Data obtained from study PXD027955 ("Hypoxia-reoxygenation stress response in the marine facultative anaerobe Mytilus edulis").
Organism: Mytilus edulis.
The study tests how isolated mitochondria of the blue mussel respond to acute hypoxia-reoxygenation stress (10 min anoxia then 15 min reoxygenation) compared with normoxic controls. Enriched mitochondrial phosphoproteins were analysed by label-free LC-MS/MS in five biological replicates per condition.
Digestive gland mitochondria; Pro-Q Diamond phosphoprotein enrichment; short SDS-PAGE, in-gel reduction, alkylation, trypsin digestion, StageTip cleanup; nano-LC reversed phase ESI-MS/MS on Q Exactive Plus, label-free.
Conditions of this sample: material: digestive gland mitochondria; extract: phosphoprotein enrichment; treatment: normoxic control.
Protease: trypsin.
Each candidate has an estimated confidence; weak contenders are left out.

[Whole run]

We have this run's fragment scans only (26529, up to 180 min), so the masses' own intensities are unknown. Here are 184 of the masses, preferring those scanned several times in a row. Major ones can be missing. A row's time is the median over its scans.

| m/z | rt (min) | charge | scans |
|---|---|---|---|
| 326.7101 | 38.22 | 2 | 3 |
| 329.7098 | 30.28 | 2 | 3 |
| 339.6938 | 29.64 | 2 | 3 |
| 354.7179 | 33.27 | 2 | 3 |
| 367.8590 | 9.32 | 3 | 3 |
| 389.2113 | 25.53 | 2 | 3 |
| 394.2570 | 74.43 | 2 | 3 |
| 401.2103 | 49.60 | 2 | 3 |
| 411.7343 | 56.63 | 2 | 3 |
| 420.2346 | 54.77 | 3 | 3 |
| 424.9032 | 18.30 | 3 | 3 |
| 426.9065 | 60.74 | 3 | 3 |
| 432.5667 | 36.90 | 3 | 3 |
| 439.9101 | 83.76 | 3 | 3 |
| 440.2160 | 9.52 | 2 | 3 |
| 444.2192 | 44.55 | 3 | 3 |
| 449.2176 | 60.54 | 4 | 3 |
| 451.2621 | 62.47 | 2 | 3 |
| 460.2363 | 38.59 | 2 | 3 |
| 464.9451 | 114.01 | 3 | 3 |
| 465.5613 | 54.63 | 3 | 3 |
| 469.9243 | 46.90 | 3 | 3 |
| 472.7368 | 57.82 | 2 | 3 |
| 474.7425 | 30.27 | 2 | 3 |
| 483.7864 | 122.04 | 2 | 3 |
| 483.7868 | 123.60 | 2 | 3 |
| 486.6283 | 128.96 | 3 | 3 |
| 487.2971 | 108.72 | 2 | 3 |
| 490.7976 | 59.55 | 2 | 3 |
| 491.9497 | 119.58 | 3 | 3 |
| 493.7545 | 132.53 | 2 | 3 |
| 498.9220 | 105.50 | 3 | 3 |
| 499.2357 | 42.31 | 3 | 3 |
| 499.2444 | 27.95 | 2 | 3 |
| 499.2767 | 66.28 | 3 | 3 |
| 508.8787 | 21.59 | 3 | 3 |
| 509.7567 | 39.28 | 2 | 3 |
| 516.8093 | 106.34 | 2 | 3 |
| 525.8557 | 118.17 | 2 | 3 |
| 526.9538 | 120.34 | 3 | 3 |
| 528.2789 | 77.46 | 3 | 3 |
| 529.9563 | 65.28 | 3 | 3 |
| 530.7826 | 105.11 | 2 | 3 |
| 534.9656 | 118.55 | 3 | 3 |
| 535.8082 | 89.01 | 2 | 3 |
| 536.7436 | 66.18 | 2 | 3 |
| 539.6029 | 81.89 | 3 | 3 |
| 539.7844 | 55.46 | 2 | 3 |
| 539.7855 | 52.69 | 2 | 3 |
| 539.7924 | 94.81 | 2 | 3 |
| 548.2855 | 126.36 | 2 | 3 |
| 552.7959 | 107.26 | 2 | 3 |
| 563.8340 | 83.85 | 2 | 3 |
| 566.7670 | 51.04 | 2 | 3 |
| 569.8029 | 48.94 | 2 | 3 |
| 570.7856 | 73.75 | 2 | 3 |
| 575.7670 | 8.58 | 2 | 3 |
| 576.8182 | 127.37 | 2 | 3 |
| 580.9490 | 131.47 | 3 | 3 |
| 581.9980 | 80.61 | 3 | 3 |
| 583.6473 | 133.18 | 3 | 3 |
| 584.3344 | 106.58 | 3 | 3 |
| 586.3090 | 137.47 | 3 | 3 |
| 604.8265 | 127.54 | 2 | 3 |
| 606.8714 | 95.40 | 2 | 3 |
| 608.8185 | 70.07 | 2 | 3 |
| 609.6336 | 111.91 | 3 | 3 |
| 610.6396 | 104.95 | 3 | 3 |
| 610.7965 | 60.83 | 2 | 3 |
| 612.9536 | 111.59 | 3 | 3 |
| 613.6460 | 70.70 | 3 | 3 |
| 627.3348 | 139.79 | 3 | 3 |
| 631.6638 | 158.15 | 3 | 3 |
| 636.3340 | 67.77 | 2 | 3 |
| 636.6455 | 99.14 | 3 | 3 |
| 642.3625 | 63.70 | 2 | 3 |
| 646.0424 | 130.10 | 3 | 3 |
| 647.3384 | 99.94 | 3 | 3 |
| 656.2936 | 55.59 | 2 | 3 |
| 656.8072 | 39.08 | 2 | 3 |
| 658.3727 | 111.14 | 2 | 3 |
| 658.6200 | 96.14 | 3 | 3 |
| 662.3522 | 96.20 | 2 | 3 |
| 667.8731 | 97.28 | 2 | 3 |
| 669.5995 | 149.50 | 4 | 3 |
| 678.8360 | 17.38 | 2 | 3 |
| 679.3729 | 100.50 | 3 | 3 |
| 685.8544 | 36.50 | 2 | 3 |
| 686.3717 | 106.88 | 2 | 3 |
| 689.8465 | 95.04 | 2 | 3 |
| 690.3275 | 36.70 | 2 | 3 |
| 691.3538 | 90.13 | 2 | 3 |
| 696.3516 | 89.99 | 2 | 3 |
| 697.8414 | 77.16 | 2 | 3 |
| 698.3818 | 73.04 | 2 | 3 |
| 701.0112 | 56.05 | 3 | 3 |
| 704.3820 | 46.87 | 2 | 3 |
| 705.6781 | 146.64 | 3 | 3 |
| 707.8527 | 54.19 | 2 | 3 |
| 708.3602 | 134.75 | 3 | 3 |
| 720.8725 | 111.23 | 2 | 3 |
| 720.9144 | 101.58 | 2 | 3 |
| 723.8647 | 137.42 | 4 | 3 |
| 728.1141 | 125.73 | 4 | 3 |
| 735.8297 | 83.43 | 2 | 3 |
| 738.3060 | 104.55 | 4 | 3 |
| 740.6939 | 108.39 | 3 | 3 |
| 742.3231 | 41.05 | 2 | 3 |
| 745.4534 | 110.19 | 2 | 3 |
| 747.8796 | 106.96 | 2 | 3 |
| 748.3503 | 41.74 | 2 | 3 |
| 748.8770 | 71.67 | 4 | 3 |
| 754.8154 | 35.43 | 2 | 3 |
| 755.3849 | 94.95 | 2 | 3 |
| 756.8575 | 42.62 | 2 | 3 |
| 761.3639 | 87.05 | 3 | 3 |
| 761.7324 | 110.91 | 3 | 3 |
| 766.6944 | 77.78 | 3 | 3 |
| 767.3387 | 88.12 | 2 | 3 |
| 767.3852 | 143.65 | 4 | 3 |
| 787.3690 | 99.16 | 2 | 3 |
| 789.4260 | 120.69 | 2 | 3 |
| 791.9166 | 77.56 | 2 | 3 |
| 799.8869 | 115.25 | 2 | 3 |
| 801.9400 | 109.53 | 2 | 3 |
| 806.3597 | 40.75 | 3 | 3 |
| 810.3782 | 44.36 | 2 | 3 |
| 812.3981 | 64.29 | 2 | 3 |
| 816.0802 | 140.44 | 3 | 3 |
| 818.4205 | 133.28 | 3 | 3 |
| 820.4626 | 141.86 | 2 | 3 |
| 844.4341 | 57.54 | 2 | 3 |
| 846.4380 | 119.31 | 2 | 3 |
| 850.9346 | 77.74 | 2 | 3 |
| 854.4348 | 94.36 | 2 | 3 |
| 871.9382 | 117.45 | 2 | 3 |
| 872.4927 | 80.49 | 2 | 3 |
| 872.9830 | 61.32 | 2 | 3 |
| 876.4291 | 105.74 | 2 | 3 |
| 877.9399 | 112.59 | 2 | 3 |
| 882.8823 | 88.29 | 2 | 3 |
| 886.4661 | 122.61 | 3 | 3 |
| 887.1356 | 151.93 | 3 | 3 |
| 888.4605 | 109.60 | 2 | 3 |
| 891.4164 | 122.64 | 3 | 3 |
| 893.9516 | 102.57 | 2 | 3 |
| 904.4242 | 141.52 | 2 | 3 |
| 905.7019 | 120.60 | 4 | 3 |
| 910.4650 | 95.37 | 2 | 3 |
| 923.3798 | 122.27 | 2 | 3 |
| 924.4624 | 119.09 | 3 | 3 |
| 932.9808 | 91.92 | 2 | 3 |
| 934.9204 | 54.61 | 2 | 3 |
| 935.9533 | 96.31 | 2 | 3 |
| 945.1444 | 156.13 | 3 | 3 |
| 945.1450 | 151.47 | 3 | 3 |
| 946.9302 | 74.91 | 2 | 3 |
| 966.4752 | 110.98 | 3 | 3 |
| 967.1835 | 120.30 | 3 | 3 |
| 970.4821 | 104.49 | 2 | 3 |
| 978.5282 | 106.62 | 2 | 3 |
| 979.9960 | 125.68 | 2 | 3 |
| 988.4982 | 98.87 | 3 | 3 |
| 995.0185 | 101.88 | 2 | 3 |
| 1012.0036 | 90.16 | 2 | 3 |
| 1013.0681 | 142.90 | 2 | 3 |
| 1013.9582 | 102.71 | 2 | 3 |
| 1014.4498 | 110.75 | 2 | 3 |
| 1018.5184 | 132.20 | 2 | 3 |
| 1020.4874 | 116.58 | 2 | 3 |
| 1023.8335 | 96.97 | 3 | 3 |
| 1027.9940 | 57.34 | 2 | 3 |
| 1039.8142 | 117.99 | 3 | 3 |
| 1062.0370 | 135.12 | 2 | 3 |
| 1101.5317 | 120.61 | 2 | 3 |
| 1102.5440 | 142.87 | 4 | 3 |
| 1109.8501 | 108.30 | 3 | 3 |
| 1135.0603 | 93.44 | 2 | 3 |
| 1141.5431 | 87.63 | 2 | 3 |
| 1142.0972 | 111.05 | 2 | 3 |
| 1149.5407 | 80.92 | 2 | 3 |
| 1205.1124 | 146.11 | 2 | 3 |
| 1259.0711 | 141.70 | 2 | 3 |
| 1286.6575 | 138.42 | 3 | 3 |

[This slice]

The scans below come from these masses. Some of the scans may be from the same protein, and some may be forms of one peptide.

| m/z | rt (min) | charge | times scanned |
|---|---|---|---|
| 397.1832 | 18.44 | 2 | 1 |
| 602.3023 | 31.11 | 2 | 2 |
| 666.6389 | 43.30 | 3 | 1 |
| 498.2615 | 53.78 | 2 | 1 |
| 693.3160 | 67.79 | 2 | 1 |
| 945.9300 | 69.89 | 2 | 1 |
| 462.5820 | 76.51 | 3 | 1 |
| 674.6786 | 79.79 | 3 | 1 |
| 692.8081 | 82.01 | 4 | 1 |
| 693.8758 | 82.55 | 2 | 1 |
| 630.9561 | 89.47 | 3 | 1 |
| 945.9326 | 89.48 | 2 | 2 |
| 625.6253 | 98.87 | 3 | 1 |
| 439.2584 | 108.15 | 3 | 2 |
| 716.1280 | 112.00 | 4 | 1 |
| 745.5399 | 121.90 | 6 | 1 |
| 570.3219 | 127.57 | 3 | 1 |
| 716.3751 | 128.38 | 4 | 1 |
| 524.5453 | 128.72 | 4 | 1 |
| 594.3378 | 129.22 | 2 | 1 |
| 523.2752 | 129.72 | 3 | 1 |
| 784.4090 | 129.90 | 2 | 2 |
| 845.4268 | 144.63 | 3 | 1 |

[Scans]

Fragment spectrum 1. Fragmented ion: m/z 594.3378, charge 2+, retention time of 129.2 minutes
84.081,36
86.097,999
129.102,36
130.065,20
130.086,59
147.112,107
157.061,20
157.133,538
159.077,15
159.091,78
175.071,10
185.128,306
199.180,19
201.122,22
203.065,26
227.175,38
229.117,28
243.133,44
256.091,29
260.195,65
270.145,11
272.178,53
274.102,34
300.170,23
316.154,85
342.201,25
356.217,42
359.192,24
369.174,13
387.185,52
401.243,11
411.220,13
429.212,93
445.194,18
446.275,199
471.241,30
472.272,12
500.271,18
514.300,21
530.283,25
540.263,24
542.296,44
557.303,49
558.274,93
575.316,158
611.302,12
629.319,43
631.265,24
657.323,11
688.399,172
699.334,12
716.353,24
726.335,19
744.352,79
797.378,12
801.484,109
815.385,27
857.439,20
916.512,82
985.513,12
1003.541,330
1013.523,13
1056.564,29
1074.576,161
Explained peaks: 84.081 (imm K-17), 86.097 (imm L/I), 129.102 (y1-18), 130.086 (y1-17), 147.112 (y1), 157.133 (a2), 159.077 (AS internal), 159.091 (imm W), 175.071 (SD-28 internal), 185.128 (b2), 199.180 (LL-28 internal), 201.122 (DL-28 internal), 203.065 (SD internal), 227.175 (LL internal), 229.117 (DL internal), 243.133 (LE internal), 256.091 (ASD-18 internal), 260.195 (y2), 274.102 (ASD internal), 300.170 (WI internal), 342.201 (DLL internal), 356.217 (LLE internal), 359.192 (a4), 369.174 (b4-18), 387.185 (b4), 401.243 (y6^2), 429.212 (LEW internal), 446.275 (y3), 471.241 (DLLE internal), 472.272 (a5), 500.271 (b5), 542.296 (LLEW internal), 557.303 (y4-18), 575.316 (y4), 688.399 (y5), 801.484 (y6), 916.512 (y7), 1003.541 (y8), 1056.564 (y9-18), 1074.576 (y9)
Suggested sequence: LASDLLEWIK
P(correct): 99%
Runners-up: none
Source protein: F-actin cross-linking protein (MEDL_7186, A0A8S3Q5J1)

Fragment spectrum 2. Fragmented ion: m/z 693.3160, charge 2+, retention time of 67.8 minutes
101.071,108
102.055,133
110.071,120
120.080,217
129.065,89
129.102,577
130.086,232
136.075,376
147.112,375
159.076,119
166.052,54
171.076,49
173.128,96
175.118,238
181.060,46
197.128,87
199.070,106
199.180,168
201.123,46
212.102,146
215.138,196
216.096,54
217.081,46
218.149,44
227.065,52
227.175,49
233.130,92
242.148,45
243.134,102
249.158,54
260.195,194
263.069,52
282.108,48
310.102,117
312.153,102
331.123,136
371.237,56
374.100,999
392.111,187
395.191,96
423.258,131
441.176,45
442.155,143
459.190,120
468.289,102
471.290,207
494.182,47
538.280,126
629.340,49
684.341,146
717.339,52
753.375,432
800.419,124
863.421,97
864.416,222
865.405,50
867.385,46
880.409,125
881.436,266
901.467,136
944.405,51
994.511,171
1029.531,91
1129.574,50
Explained peaks: 101.071 (imm Q), 102.055 (a1), 129.102 (y1-18), 130.086 (y1-17), 136.075 (imm Y), 147.112 (y1), 216.096 (QS internal), 217.081 (a2), 227.065 (b2-18), 242.148 (LQ internal), 260.195 (y2), 263.069 (DM[Oxidation] internal), 331.123 (SQD internal), 374.100 (b3-18), 392.111 (b3), 423.258 (y3), 538.280 (y4), 753.375 (y6), 863.421 (y7-18), 881.436 (y7), 994.511 (y8)
Suggested sequence: EDM[Oxidation]LQSQDYLK
P(correct): 99%
Runners-up: none
Source protein: F-actin cross-linking protein (MEDL_7186, A0A8S3Q5J1)

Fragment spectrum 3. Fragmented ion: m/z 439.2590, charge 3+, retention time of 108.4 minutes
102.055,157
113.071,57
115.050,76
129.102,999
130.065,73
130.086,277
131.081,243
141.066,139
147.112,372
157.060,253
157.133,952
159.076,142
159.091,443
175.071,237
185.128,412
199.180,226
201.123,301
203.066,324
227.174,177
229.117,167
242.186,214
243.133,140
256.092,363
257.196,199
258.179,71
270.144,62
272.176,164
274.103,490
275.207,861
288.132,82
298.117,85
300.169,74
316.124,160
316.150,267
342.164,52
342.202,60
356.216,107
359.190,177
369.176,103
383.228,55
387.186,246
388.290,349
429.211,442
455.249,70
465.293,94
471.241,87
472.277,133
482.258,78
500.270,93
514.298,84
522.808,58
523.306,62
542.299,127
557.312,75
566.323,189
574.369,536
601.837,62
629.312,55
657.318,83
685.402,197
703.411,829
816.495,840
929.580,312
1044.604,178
Compared with scan 1, the neutral mass is about 128.09 Da heavier. Shared peaks include that scan's b2, b4, b5 and y1. Shifted by that mass: scan 1's y2 to 388.290 (y3 here), y3 to 574.369 (y4 here), y4 to 703.411 (y5 here), y5 to 816.495 (y6 here), y6 to 929.580 (y7 here).
Explained peaks: 102.055 (imm E), 129.102 (y1-18), 130.086 (y1-17), 131.081 (AS-28 internal), 141.066 (AS-18 internal), 147.112 (y1), 157.133 (a2), 159.076 (AS internal), 159.091 (imm W), 175.071 (SD-28 internal), 185.128 (b2), 199.180 (LL-28 internal), 201.123 (DL-28 internal), 203.066 (SD internal), 227.174 (LL internal), 229.117 (DL internal), 242.186 (IK internal), 243.133 (LE internal), 256.092 (ASD-18 internal), 257.196 (y2-18), 258.179 (y2-17), 272.176 (WI-28 internal), 274.103 (ASD internal), 275.207 (y2), 300.169 (WI internal), 316.150 (SDL internal), 342.202 (DLL internal), 356.216 (LLE internal), 359.190 (a4), 369.176 (b4-18), 387.186 (b4), 388.290 (y3), 429.211 (LEW internal), 465.293 (y7^2), 471.241 (DLLE internal), 472.277 (a5), 482.258 (b5-18), 500.270 (b5), 514.298 (y8-17^2), 522.808 (y8^2), 523.306 (y8^2 13C), 542.299 (LLEW internal), 557.312 (y9-18^2), 566.323 (y9^2), 574.369 (y4), 601.837 (y10^2), 685.402 (y5-18), 703.411 (y5), 816.495 (y6), 929.580 (y7), 1044.604 (y8)
Suggested sequence: LASDLLEWIKK
P(correct): 99%
Runners-up: none
Source protein: F-actin cross-linking protein (MEDL_7186, A0A8S3Q5J1)

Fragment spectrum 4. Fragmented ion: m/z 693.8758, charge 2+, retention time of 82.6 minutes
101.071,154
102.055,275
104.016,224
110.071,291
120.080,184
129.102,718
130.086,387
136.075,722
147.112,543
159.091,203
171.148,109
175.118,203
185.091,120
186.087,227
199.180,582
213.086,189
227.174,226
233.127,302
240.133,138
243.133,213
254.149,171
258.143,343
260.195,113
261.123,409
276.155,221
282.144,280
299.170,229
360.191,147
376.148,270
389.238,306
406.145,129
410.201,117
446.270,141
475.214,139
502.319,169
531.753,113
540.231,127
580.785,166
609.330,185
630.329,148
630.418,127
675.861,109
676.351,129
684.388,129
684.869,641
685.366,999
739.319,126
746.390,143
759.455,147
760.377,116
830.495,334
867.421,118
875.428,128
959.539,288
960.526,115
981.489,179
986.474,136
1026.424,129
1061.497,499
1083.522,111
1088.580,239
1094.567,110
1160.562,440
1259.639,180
Explained peaks: 101.071 (a1), 102.055 (imm E), 129.102 (y1-18), 130.086 (y1-17), 147.112 (y1), 186.087 (b2), 199.180 (IL-28 internal), 227.174 (IL internal), 243.133 (LE internal), 258.143 (y2-18), 276.155 (y2), 282.144 (b3-17), 299.170 (b3), 389.238 (y3), 410.201 (b4-18), 502.319 (y4), 540.231 (b5-17), 630.418 (y5), 684.869 (prec-18^2), 685.366 (prec-17^2), 739.319 (b7-18), 759.455 (y6), 830.495 (y7), 867.421 (b8-18), 959.539 (y8), 981.489 (b9-17), 1088.580 (y9), 1094.567 (b10-17)
Suggested sequence: QGLEEAEKILEK
P(correct): 99%
Runners-up: none
Source protein: F-actin cross-linking protein (MEDL_7186, A0A8S3Q5J1)

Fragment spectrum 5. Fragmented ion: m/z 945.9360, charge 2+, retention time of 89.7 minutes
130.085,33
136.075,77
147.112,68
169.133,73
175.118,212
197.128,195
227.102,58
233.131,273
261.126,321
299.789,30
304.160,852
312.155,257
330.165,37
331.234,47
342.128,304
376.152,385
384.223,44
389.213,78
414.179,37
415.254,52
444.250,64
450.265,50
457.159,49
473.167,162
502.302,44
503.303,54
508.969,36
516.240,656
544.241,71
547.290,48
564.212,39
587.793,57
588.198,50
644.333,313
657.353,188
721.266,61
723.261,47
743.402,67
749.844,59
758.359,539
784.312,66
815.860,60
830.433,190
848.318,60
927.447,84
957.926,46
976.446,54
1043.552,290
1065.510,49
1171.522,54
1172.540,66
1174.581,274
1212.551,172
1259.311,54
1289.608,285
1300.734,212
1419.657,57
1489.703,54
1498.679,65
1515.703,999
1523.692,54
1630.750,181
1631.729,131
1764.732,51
Explained peaks: 175.118 (y1), 197.128 (b2-64), 227.102 (PE internal), 233.131 (a2), 261.126 (b2), 304.160 (y2), 312.155 (b3-64), 342.128 (DPE internal), 376.152 (b3), 473.167 (PEDM internal), 516.240 (y4), 587.793 (y10^2), 644.333 (y5), 743.402 (y6), 749.844 (y13-17^2), 758.359 (y13^2), 784.312 (b7-64), 830.433 (y7), 848.318 (b7), 927.447 (y8-17), 1043.552 (y9), 1174.581 (y10), 1289.608 (y11), 1498.679 (y13-17), 1515.703 (y13), 1523.692 (b14-64)
Suggested sequence: M[Oxidation]LDPEDMVNSVKPDER
P(correct): 99%
Runners-up: none
Source protein: F-actin cross-linking protein (MEDL_7186, A0A8S3Q5J1)

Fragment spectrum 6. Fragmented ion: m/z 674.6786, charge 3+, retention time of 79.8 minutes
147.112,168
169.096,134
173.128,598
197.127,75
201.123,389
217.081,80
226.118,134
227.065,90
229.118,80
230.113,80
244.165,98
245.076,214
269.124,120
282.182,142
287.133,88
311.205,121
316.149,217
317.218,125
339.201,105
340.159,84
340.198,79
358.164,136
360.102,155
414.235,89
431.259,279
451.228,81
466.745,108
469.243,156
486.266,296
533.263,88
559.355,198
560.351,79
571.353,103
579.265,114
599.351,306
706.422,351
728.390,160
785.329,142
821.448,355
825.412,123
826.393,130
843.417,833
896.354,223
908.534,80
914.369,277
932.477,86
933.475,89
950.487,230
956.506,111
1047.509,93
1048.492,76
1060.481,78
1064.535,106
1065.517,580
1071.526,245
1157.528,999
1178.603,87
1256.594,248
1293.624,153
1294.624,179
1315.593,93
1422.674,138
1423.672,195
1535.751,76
Explained peaks: 147.112 (y1), 201.123 (DI-28 internal), 217.081 (ED-28 internal), 227.065 (ED-18 internal), 229.118 (DI internal), 230.113 (TQ internal), 245.076 (ED internal), 269.124 (GTQ-18 internal), 287.133 (GTQ internal), 317.218 (y3), 340.198 (b4-18), 360.102 (DED internal), 414.235 (y4-17), 431.259 (y4), 466.745 (y8-18^2), 469.243 (b5-17), 486.266 (b5), 533.263 (y9^2), 559.355 (y5), 571.353 (a6), 599.351 (b6), 706.422 (y6), 728.390 (b7), 821.448 (y7), 825.412 (b8-18), 826.393 (b8-17), 843.417 (b8), 932.477 (y8-18), 933.475 (y8-18 13C), 950.487 (y8), 956.506 (b9), 1047.509 (y9-18), 1048.492 (y9-17), 1065.517 (y9), 1071.526 (b10), 1178.603 (y10), 1293.624 (y11), 1294.624 (y11 13C), 1315.593 (b12), 1422.674 (y12), 1423.672 (y12 13C), 1535.751 (y13)
Suggested sequence: KAGTQIEDIDEDFKNGLK via the M+1 peak
P(correct): 99%
Runners-up: none
Source protein: F-actin cross-linking protein (MEDL_7186, A0A8S3Q5J1)

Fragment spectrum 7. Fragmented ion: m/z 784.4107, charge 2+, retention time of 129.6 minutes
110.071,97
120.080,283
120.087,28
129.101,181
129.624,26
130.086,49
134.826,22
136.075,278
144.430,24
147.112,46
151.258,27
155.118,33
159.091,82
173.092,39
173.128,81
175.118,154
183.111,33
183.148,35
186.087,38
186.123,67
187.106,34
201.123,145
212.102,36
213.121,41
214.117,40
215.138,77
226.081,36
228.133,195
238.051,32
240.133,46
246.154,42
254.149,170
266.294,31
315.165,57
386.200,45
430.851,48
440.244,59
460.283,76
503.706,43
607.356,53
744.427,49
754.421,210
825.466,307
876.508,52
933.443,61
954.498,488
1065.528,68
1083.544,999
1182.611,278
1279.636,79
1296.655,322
Explained peaks: 120.080 (imm F), 173.128 (SI-28 internal), 175.118 (y1), 183.111 (SI-18 internal), 186.123 (NV-28 internal), 201.123 (SI internal), 214.117 (NV internal), 215.138 (TL internal), 228.133 (IN internal), 246.154 (y2), 254.149 (b3-18), 315.165 (SIN internal), 386.200 (b4), 460.283 (y4), 607.356 (y5), 754.421 (y6), 825.466 (y7), 954.498 (y8), 1065.528 (y9-18), 1083.544 (y9), 1182.611 (y10), 1279.636 (y11-17), 1296.655 (y11)
Suggested sequence: ASINVEEAFFTLAR
P(correct): 99%
Runners-up: none
Source protein: RAB8A (MEDL_5501, A0A8S3Q4M6)

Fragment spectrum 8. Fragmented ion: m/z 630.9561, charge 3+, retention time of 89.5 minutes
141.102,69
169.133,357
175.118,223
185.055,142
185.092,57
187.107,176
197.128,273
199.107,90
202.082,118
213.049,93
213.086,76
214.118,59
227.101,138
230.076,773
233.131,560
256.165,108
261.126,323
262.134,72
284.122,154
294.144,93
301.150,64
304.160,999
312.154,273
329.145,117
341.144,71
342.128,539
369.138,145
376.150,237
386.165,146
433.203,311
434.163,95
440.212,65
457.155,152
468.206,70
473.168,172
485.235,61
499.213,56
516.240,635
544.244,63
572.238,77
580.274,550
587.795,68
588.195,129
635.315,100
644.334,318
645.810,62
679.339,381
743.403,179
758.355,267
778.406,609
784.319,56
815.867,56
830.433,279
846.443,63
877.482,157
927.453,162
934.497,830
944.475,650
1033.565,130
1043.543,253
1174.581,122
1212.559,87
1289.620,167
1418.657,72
Same neutral mass as scan 5, at another charge and at about the same time. The peaks in common include that scan's y5, y6, y7, y9, y10, y10^2, y11 and y13^2.
Explained peaks: 175.118 (y1), 185.092 (DP-28 internal), 187.107 (SV internal), 197.128 (b2-64), 199.107 (PE-28 internal), 202.082 (NS internal), 213.086 (DP internal), 214.118 (VN internal), 227.101 (PE internal), 233.131 (a2), 261.126 (b2), 301.150 (VNS internal), 304.160 (y2), 312.154 (b3-64), 342.128 (DPE internal), 376.150 (b3), 457.155 (DPED internal), 473.168 (PEDM internal), 499.213 (y4-17), 516.240 (y4), 544.244 (y14^3), 572.238 (PEDMV internal), 587.795 (y10^2), 644.334 (y5), 743.403 (y6), 758.355 (y13^2), 784.319 (b7-64), 815.867 (y14^2), 830.433 (y7), 927.453 (y8-17), 944.475 (y8), 1043.543 (y9), 1174.581 (y10), 1289.620 (y11), 1418.657 (y12)
Suggested sequence: M[Oxidation]LDPEDMVNSVKPDER
P(correct): 99%
Runners-up: none
Source protein: F-actin cross-linking protein (MEDL_7186, A0A8S3Q5J1)
Looks chimeric with: DNVGVVVFGNDK (2+), giving 230.076 (b2), 329.145 (b3), 386.165 (b4), 433.203 (y4), 485.235 (b5), 580.274 (y5), 679.339 (y6), 778.406 (y7), 934.497 (y9), 1033.565 (y10)

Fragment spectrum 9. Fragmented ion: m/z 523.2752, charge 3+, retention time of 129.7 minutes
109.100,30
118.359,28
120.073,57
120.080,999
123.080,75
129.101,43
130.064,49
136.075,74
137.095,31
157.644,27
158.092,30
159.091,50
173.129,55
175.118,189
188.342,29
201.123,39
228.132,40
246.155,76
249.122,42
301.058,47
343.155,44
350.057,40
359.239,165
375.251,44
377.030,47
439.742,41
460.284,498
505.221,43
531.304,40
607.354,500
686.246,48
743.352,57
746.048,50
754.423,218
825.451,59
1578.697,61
The same neutral mass as scan 7, at another charge and at about the same time. Recurring here: that scan's y1, y2, y4, y5, y6 and y7.
Explained peaks: 120.080 (imm F), 158.092 (y1-17), 173.129 (SI-28 internal), 175.118 (y1), 201.123 (SI internal), 228.132 (IN internal), 246.155 (y2), 249.122 (FT internal), 359.239 (y3), 460.284 (y4), 607.354 (y5), 743.352 (b7), 754.423 (y6), 825.451 (y7)
Suggested sequence: ASINVEEAFFTLAR
P(correct): 99%
Runners-up: none
Source protein: RAB8A (MEDL_5501, A0A8S3Q4M6)

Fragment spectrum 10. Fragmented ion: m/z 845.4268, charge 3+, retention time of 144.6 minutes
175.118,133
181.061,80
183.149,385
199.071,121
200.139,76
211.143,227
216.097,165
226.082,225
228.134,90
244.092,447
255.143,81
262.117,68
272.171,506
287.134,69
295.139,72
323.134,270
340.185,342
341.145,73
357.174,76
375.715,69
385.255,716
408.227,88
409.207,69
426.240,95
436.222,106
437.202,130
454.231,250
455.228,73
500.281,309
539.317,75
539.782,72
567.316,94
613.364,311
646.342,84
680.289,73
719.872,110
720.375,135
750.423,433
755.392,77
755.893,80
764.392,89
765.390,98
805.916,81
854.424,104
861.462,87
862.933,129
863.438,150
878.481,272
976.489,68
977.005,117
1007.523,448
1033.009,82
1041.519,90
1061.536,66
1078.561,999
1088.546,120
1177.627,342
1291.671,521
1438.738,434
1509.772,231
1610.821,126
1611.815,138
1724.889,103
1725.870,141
Explained peaks: 175.118 (y1), 183.149 (PL-28 internal), 200.139 (NL-28 internal), 211.143 (PL internal), 216.097 (a2), 226.082 (b2-18), 228.134 (NL internal), 244.092 (b2), 255.143 (y2-17), 262.117 (FN internal), 272.171 (y2), 287.134 (NTA internal), 323.134 (b3-18), 340.185 (PLE internal), 341.145 (b3), 357.174 (LEN internal), 375.715 (y6^2), 385.255 (y3), 436.222 (b4-18), 437.202 (b4-17), 454.231 (b4), 500.281 (y4), 539.782 (y9^2), 613.364 (y5), 646.342 (y11^2), 680.289 (b6-17), 719.872 (y12^2), 720.375 (y12^2 13C), 750.423 (y6), 755.392 (y13^2), 755.893 (y13^2 13C), 764.392 (y20^3), 805.916 (y14^2), 854.424 (y15-17^2), 861.462 (y7-17), 862.933 (y15^2), 863.438 (y15^2 13C), 878.481 (y7), 1007.523 (y8), 1061.536 (y9-17), 1078.561 (y9), 1177.627 (y10), 1291.671 (y11), 1438.738 (y12), 1509.772 (y13), 1610.821 (y14), 1611.815 (y14 13C)
Suggested sequence: ENPLENLNTAFNVAEQHLDIPR
P(correct): 99%
Runners-up: none
Source protein: F-actin cross-linking protein (MEDL_7186, A0A8S3Q5J1)

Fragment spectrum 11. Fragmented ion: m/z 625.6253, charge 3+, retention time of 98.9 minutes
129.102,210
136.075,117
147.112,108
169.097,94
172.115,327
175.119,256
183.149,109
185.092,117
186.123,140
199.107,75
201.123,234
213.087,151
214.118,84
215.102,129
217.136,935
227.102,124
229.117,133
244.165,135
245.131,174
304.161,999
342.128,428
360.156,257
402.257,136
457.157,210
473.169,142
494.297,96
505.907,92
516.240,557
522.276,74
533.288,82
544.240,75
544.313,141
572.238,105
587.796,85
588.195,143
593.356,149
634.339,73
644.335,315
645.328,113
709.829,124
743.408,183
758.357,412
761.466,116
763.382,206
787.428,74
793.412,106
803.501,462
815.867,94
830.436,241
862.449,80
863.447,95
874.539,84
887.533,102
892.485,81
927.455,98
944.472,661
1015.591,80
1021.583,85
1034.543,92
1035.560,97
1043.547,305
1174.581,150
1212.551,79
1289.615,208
Compared with scan 8, the neutral mass is about 15.99 Da lighter. The peaks in common include scan 8's y7, y8, y9, y10, y10^2, y11, y13^2 and y14^2. Shifted by that mass: that scan's b2 to 245.131, b3 to 360.156.
Explained peaks: 175.119 (y1), 185.092 (DP-28 internal), 186.123 (VN-28 internal), 199.107 (PE-28 internal), 201.123 (LD-28 internal), 213.087 (DP internal), 214.118 (VN internal), 217.136 (a2), 227.102 (PE internal), 229.117 (LD internal), 245.131 (b2), 304.161 (y2), 342.128 (DPE internal), 360.156 (b3), 457.157 (DPED internal), 473.169 (PEDM internal), 505.907 (y13^3), 516.240 (y4), 522.276 (y9^2), 572.238 (PEDMV internal), 587.796 (y10^2), 644.335 (y5), 709.829 (y12^2), 743.408 (y6), 758.357 (y13^2), 815.867 (y14^2), 830.436 (y7), 927.455 (y8-17), 944.472 (y8), 1043.547 (y9), 1174.581 (y10), 1289.615 (y11)
Suggested sequence: MLDPEDMVNSVKPDER
P(correct): 99%
Runners-up: none
Source protein: F-actin cross-linking protein (MEDL_7186, A0A8S3Q5J1)

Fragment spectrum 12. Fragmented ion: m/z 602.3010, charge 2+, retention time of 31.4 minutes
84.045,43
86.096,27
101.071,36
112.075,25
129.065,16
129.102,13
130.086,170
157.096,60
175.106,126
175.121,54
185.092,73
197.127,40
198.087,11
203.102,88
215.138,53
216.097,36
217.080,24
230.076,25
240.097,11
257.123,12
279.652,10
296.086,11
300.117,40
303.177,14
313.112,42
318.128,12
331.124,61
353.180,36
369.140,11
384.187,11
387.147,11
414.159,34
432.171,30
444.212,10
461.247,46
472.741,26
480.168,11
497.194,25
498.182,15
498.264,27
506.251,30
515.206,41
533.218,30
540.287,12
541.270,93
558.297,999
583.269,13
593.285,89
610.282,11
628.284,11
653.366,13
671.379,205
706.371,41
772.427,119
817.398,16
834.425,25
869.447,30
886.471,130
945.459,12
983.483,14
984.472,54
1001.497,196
Explained peaks: 84.045 (imm Q-17), 86.096 (imm L/I), 101.071 (imm Q), 175.106 (a2), 175.121 (y1), 185.092 (b2-18), 197.127 (TL-18 internal), 198.087 (NT-18 internal), 203.102 (b2), 215.138 (TL internal), 216.097 (NT internal), 217.080 (TD internal), 230.076 (DN internal), 279.652 (y5^2), 300.117 (b3-18), 303.177 (y2), 313.112 (TDN-18 internal), 318.128 (b3), 331.124 (TDN internal), 384.187 (PGTQ internal), 414.159 (b4-18), 432.171 (b4), 461.247 (y4), 515.206 (b5-18), 533.218 (b5), 540.287 (y5-18), 541.270 (y5-17), 558.297 (y5), 653.366 (y6-18), 671.379 (y6), 772.427 (y7), 869.447 (y8-17), 886.471 (y8), 983.483 (y9-18), 984.472 (y9-17), 1001.497 (y9)
Suggested sequence: TTDNTLPGTQR
P(correct): 99%
Runners-up: none
Source protein: F-actin cross-linking protein (MEDL_7186, A0A8S3Q5J1)

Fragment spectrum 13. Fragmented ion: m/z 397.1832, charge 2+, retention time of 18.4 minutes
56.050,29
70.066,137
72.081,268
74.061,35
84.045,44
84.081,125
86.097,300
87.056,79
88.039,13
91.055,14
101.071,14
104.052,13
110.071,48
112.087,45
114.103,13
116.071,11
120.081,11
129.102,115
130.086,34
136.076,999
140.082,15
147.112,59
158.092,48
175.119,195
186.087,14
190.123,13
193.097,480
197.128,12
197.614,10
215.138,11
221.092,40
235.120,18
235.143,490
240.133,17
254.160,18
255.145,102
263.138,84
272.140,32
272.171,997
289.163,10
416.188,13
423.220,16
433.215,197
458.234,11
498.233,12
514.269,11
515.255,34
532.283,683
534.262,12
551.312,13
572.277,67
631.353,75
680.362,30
Explained peaks: 70.066 (imm P), 87.056 (imm N), 88.039 (imm D), 112.087 (imm R-17), 136.076 (imm Y), 158.092 (y1-17), 175.119 (y1), 186.087 (NA internal), 193.097 (a2), 221.092 (b2), 254.160 (y2-18), 255.145 (y2-17), 272.171 (y2), 458.234 (y4), 572.277 (y5)
Suggested sequence: GYNADPR via the M+1 peak
P(correct): 90%
Runners-up: none
Source protein: Ig-like domain-containing protein (MEDL_3634, A0A8S3PXC4)

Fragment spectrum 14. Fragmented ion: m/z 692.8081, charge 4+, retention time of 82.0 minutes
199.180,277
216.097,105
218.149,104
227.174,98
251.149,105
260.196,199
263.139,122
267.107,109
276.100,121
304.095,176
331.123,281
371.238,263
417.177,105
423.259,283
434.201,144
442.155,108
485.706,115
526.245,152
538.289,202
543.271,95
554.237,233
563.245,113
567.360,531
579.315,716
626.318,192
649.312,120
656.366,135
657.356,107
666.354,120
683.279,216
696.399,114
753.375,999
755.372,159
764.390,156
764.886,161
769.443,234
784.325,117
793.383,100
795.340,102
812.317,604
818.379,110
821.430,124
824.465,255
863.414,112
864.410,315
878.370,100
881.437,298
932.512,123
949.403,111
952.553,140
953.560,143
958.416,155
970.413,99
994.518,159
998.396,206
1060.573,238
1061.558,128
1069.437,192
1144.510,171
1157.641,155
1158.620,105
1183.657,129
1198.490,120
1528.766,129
Against scan 2, this peptide measures about 1382.59 Da heavier. Shared peaks include that scan's y2, y3, y4, y6, y7 and y8.
Explained peaks: 260.196 (y2), 276.100 (a2), 304.095 (b2), 331.123 (SQD internal), 417.177 (b3), 423.259 (y3), 526.245 (a4), 538.289 (y4), 554.237 (b4), 649.312 (y5-17), 683.279 (b5), 753.375 (y6), 784.325 (a6), 812.317 (b6), 864.410 (y7-17), 881.437 (y7), 994.518 (y8), 998.396 (b7), 1069.437 (b8), 1198.490 (b9)
Suggested sequence: C[Carbamidomethyl]E[Methyl]IHEEWAEGKEDM[Oxidation]LQSQDYLK
P(correct): 90%
Runners-up: none
Source protein: F-actin cross-linking protein (MEDL_7186, A0A8S3Q5J1)

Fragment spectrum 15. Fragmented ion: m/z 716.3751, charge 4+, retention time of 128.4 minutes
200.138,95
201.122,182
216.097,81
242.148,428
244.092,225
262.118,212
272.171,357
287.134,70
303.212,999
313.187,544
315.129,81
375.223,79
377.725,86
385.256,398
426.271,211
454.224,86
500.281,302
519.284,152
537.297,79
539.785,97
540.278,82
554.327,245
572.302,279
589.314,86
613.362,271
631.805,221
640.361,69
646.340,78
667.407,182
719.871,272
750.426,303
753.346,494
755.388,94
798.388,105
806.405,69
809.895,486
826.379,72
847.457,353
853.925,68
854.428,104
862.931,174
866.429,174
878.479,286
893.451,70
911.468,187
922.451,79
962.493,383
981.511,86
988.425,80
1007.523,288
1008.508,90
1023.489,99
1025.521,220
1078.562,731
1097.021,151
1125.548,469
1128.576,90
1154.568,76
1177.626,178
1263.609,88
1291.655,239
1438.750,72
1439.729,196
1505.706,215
Relative to scan 10, this peptide measures about 328.21 Da heavier. Shared peaks include that scan's y9^2, y10, y11, y11^2, y12, y12^2, y13^2 and y15^2. Shifted by that mass: that scan's b2 to 572.302 (b5 here).
Explained peaks: 201.122 (b2), 216.097 (NT internal), 244.092 (EN internal), 262.118 (FN internal), 272.171 (y2), 287.134 (NTA internal), 385.256 (y3), 454.224 (ENPL internal), 500.281 (y4), 539.785 (y9^2), 572.302 (b5), 589.314 (y10^2), 613.362 (y5), 646.340 (y11^2), 719.871 (y12^2), 750.426 (y6), 755.388 (y13^2), 853.925 (y15-18^2), 854.428 (y15-17^2), 862.931 (y15^2), 878.479 (y7), 911.468 (b8), 1007.523 (y8), 1008.508 (b9-17), 1025.521 (b9), 1078.562 (y9), 1125.548 (b20^2), 1177.626 (y10), 1291.655 (y11), 1438.750 (y12)
Suggested sequence: LSKENPLENLNTAFNVAEQHLDIPR
P(correct): 99%
Runners-up: none
Source protein: F-actin cross-linking protein (MEDL_7186, A0A8S3Q5J1)

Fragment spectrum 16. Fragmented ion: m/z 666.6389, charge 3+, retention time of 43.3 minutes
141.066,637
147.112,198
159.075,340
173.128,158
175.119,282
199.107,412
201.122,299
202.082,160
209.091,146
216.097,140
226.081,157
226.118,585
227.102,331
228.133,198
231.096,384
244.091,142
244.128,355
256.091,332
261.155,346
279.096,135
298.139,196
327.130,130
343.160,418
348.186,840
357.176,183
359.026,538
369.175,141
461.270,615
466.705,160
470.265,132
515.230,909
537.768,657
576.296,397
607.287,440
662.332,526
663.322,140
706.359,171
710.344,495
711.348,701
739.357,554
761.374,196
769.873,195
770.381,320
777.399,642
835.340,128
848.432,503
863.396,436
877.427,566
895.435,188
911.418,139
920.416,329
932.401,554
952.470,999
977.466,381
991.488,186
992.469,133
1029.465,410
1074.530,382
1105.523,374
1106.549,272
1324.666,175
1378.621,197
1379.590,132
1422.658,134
Explained peaks: 141.066 (b2-18), 147.112 (y1), 159.075 (b2), 244.128 (y2-17), 256.091 (b3-18), 261.155 (y2), 348.186 (y3), 461.270 (y4), 576.296 (y5), 662.332 (y12^2), 739.357 (y6), 769.873 (y14^2), 911.418 (y17-18^2), 920.416 (y17^2), 952.470 (y9)
Suggested sequence: GTDGENTENKGGVYDISNK
P(correct): 99%
Runners-up: none
Source protein: E2.7.3.3 (MEDL_52161, A0A8S3U7C5)

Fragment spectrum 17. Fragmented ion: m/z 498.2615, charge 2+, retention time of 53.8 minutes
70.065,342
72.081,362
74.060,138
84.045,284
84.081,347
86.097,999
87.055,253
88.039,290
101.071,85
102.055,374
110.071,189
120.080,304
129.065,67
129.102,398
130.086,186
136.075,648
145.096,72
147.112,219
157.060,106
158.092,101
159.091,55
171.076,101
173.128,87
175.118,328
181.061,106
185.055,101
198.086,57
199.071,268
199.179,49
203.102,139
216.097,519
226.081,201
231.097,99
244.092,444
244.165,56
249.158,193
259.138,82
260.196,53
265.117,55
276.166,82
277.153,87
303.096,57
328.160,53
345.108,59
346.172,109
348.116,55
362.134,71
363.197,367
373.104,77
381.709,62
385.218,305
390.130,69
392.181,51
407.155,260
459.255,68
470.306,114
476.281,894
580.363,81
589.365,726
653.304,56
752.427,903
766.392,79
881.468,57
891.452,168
Explained peaks: 74.060 (imm T), 84.045 (imm E-18), 86.097 (imm L/I), 87.055 (a1), 102.055 (imm E), 136.075 (imm Y), 158.092 (y1-17), 175.118 (y1), 216.097 (a2), 226.081 (b2-18), 244.092 (b2), 249.158 (YI-28 internal), 259.138 (y2-17), 276.166 (y2), 277.153 (YI internal), 346.172 (y3-17), 363.197 (y3), 390.130 (b3-17), 407.155 (b3), 459.255 (y4-17), 476.281 (y4), 589.365 (y5), 752.427 (y6), 881.468 (y7)
Suggested sequence: NEYILSTR
P(correct): 99%
Runners-up: none
Source protein: E2.7.3.3 (MEDL_52161, A0A8S3U7C5)

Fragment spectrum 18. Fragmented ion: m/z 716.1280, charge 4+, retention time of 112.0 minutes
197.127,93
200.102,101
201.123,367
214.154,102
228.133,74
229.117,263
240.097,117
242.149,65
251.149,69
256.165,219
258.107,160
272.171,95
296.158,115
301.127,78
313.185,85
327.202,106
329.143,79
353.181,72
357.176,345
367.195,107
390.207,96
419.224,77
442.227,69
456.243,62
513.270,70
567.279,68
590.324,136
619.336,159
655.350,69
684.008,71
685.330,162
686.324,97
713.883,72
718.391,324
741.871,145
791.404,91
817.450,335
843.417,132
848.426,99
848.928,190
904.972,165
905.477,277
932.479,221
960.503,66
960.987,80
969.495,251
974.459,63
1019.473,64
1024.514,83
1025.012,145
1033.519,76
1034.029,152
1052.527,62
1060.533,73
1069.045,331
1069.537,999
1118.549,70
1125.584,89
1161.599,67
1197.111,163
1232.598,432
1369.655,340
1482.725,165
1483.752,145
Explained peaks: 200.102 (AQ internal), 201.123 (a2), 214.154 (QI-28 internal), 228.133 (LN internal), 229.117 (b2), 240.097 (EQ-18 internal), 242.149 (QI internal), 251.149 (LH internal), 256.165 (IAA internal), 258.107 (EQ internal), 301.127 (HY internal), 313.185 (QIA internal), 327.202 (LNV internal), 329.143 (AQE internal), 357.176 (b3), 390.207 (y3), 442.227 (EQIA internal), 456.243 (ELNV internal), 590.324 (y5), 685.330 (y11^2), 718.391 (y6), 741.871 (y12^2), 791.404 (y13^2), 817.450 (y7), 848.426 (y14^2), 848.928 (y14^2 13C), 904.972 (y15^2), 905.477 (y15^2 13C), 932.479 (y8), 960.987 (y16-17^2), 969.495 (y16^2), 1024.514 (y17-18^2), 1025.012 (y17-17^2), 1033.519 (y17^2), 1034.029 (y17^2 13C), 1060.533 (y18-17^2), 1069.045 (y18^2), 1069.537 (y9), 1125.584 (y19^2), 1232.598 (y10), 1369.655 (y11), 1482.725 (y12)
Suggested sequence: VEQIAAIAQELNVLHYHDVQTVNTR
P(correct): 99%
Runners-up: none
Source protein: F-actin cross-linking protein (MEDL_7186, A0A8S3Q5J1)

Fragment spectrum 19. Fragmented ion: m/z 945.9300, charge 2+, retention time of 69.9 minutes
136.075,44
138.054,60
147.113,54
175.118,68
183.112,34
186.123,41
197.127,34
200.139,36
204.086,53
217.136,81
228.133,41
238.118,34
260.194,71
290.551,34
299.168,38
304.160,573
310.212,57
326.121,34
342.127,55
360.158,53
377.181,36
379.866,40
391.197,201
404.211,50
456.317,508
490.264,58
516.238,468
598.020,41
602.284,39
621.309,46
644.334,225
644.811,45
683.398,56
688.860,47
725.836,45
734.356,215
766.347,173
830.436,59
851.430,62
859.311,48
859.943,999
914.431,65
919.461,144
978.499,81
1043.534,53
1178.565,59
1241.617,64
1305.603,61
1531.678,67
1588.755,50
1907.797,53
Same neutral mass as scan 8, at another charge, but 20 min earlier. A modification may sit on another residue here, which would move the fragments between the two sites. Recurring here: scan 8's y1, y2, y4, y5, y7 and y9.
Explained peaks: 175.118 (y1), 217.136 (a2), 304.160 (y2), 342.127 (DPE internal), 360.158 (b3), 516.238 (y4), 644.334 (y5), 734.356 (y13-64^2), 766.347 (y13^2), 830.436 (y7), 1043.534 (y9), 1305.603 (y11), 1531.678 (y13)
Suggested sequence: MLDPEDM[Oxidation]VNSVKPDER
P(correct): 99%
Runners-up: none
Source protein: F-actin cross-linking protein (MEDL_7186, A0A8S3Q5J1)

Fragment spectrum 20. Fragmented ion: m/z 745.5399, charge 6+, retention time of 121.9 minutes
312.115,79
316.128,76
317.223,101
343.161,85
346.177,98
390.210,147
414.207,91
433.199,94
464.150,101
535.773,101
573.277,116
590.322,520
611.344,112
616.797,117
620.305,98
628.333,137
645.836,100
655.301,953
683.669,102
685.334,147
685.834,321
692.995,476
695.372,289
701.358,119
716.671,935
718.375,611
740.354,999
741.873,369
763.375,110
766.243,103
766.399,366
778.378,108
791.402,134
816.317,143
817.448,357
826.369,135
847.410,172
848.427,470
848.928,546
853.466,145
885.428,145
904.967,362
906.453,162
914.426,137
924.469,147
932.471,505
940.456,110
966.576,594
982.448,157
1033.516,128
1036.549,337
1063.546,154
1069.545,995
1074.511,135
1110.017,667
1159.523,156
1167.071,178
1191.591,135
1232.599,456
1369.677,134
Compared with scan 18, the neutral mass is about 1606.71 Da heavier. Recurring here: that scan's y10, y11, y11^2, y12^2, y13^2, y14^2, y15^2 and y17^2.
Explained peaks: 343.161 (DVQ internal), 390.210 (y3), 590.322 (y5), 616.797 (y10^2), 655.301 (b17^3), 685.334 (y11^2), 692.995 (b18^3), 701.358 (y6-17), 716.671 (b19^3), 718.375 (y6), 740.354 (b20^3), 741.873 (y12^2), 791.402 (y13^2), 816.317 (b7), 817.448 (y7), 848.427 (y14^2), 848.928 (y14^2 13C), 904.967 (y15^2), 932.471 (y8), 982.448 (b17^2), 1033.516 (y17^2), 1069.545 (y9), 1074.511 (b19^2), 1110.017 (b20^2), 1232.599 (y10), 1369.677 (y11)
Suggested sequence: HEAFESDLAAHQDRVEQIAAIAQELNVLHYHDVQTVNTR
P(correct): 90%
Runners-up: none
Source protein: F-actin cross-linking protein (MEDL_7186, A0A8S3Q5J1)

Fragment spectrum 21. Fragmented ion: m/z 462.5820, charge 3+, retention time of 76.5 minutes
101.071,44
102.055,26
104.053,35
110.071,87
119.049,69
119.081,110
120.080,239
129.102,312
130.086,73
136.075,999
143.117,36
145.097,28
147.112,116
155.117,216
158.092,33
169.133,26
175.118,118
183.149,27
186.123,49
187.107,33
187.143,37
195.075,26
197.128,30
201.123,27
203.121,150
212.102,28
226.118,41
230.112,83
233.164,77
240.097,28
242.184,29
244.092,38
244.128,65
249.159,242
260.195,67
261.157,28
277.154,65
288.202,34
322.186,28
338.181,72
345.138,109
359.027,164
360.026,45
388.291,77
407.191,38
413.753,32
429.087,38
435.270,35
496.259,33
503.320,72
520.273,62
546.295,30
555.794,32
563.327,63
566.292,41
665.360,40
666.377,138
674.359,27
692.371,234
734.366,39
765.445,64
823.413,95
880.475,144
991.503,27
Explained peaks: 101.071 (imm Q), 129.102 (y1-18), 130.086 (y1-17), 136.075 (imm Y), 147.112 (y1), 242.184 (y2-18), 249.159 (a2), 260.195 (y2), 277.154 (b2), 345.138 (TQD internal), 388.291 (y3), 407.191 (YDK internal), 496.259 (y8-17^2), 503.320 (y4), 520.273 (YDKL internal), 666.377 (y5), 765.445 (y6), 880.475 (y7), 991.503 (y8-17)
Suggested sequence: YLTQDVYDKLK
P(correct): 99%
Runners-up: none
Source protein: E2.7.3.3 (MEDL_52161, A0A8S3U7C5)

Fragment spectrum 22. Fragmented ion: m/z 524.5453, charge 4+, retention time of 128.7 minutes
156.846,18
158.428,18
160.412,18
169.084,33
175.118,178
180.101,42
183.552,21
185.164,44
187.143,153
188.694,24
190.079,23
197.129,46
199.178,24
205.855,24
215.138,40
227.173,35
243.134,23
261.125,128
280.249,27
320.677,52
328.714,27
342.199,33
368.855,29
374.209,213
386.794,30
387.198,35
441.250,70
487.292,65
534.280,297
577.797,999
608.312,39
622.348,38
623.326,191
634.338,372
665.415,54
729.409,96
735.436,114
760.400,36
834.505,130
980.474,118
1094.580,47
Explained peaks: 175.118 (y1), 197.129 (b2-64), 199.178 (LL-28 internal), 215.138 (LE-28 internal), 227.173 (LL internal), 243.134 (LE internal), 261.125 (b2), 320.677 (y5^2), 342.199 (LEV internal), 374.209 (b3), 387.198 (y3), 441.250 (y7^2), 487.292 (b4), 534.280 (y9^2), 577.797 (y10^2), 623.326 (y5-17), 634.338 (y11^2)
Suggested sequence: LM[Oxidation]LLLEVISGEQLPRPDR
P(correct): 99%
Runners-up: none
Source protein: F-actin cross-linking protein (MEDL_7186, A0A8S3Q5J1)

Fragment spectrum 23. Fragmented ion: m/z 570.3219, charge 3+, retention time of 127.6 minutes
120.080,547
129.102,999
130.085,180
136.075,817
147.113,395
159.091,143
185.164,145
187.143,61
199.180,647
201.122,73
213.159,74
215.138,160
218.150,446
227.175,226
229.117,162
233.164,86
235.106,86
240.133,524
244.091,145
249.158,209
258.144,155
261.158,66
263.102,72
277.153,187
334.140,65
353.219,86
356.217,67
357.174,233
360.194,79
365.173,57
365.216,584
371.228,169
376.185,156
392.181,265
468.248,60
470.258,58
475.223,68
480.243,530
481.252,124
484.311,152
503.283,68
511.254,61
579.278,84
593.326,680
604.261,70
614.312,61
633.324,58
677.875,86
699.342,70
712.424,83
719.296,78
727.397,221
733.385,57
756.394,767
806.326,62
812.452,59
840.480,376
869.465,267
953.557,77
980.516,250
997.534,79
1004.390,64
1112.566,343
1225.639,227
Explained peaks: 120.080 (imm F), 129.102 (y1-18), 130.085 (y1-17), 136.075 (imm Y), 147.113 (y1), 199.180 (a2), 201.122 (y2-17), 218.150 (y2), 227.175 (b2), 229.117 (ID internal), 235.106 (DF-28 internal), 240.133 (EK-18 internal), 244.091 (DQ internal), 249.158 (LY-28 internal), 258.144 (EK internal), 263.102 (DF internal), 277.153 (LY internal), 334.140 (DFA internal), 353.219 (LEK-18 internal), 356.217 (b3), 357.174 (IDQ internal), 365.216 (y3), 371.228 (LEK internal), 376.185 (LDF internal), 392.181 (YLD internal), 470.258 (IDQL internal), 480.243 (y4), 484.311 (b4), 593.326 (y5), 712.424 (b6), 733.385 (y12-17^2), 756.394 (y6), 840.480 (b7), 869.465 (y7), 953.557 (b8), 980.516 (y8-17), 997.534 (y8), 1112.566 (y9), 1225.639 (y10)
Suggested sequence: ILEKIDQLYLDFAK
P(correct): 99%
Runners-up: none
Source protein: F-actin cross-linking protein (MEDL_7186, A0A8S3Q5J1)

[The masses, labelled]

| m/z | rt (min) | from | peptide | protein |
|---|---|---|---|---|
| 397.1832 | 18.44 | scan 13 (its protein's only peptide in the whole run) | GYNADPR via the M+1 peak | Ig-like domain-containing protein (A0A8S3PXC4) (rests on one peptide) |
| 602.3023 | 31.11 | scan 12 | TTDNTLPGTQR | F-actin cross-linking protein (A0A8S3Q5J1) |
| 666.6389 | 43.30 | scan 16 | GTDGENTENKGGVYDISNK | E2.7.3.3 (A0A8S3U7C5) |
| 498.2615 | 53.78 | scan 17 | NEYILSTR | E2.7.3.3 (A0A8S3U7C5) |
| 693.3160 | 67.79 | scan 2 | EDM[Oxidation]LQSQDYLK | F-actin cross-linking protein (A0A8S3Q5J1) |
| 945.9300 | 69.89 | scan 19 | MLDPEDM[Oxidation]VNSVKPDER | F-actin cross-linking protein (A0A8S3Q5J1) |
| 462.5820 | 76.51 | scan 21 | YLTQDVYDKLK | E2.7.3.3 (A0A8S3U7C5) |
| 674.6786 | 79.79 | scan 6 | KAGTQIEDIDEDFKNGLK via the M+1 peak | F-actin cross-linking protein (A0A8S3Q5J1) |
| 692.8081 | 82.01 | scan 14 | C[Carbamidomethyl]E[Methyl]IHEEWAEGKEDM[Oxidation]LQSQDYLK | F-actin cross-linking protein (A0A8S3Q5J1) |
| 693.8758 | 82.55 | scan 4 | QGLEEAEKILEK | F-actin cross-linking protein (A0A8S3Q5J1) |
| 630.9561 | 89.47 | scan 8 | M[Oxidation]LDPEDMVNSVKPDER | F-actin cross-linking protein (A0A8S3Q5J1) |
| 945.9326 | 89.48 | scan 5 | M[Oxidation]LDPEDMVNSVKPDER | F-actin cross-linking protein (A0A8S3Q5J1) |
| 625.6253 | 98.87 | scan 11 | MLDPEDMVNSVKPDER | F-actin cross-linking protein (A0A8S3Q5J1) |
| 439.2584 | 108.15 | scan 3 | LASDLLEWIKK | F-actin cross-linking protein (A0A8S3Q5J1) |
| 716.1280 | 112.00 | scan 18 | VEQIAAIAQELNVLHYHDVQTVNTR | F-actin cross-linking protein (A0A8S3Q5J1) |
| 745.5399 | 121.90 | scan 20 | HEAFESDLAAHQDRVEQIAAIAQELNVLHYHDVQTVNTR | F-actin cross-linking protein (A0A8S3Q5J1) |
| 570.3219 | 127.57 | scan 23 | ILEKIDQLYLDFAK | F-actin cross-linking protein (A0A8S3Q5J1) |
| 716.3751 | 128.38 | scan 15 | LSKENPLENLNTAFNVAEQHLDIPR | F-actin cross-linking protein (A0A8S3Q5J1) |
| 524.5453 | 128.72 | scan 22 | LM[Oxidation]LLLEVISGEQLPRPDR | F-actin cross-linking protein (A0A8S3Q5J1) |
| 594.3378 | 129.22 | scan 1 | LASDLLEWIK | F-actin cross-linking protein (A0A8S3Q5J1) |
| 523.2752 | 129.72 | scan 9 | ASINVEEAFFTLAR | RAB8A (A0A8S3Q4M6) |
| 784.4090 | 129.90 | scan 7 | ASINVEEAFFTLAR | RAB8A (A0A8S3Q4M6) |
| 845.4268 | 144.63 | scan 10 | ENPLENLNTAFNVAEQHLDIPR | F-actin cross-linking protein (A0A8S3Q5J1) |

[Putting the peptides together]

- Scans 1, 2, 3, 4, 5, 6, 8, 10, 11, 12, 14, 15, 18, 19, 20, 22 and 23: 14 peptides of F-actin cross-linking protein (MEDL_7186, A0A8S3Q5J1). These scans cover residues 44-79, 193-233, 279-289, 298-308, 400-421, 434-472 and 492-513 of its 888 residues.
- Scans 16, 17 and 21: 3 peptides of E2.7.3.3 (MEDL_52161, A0A8S3U7C5). These scans cover residues 23-33, 110-117 and 302-320 of its 352 residues.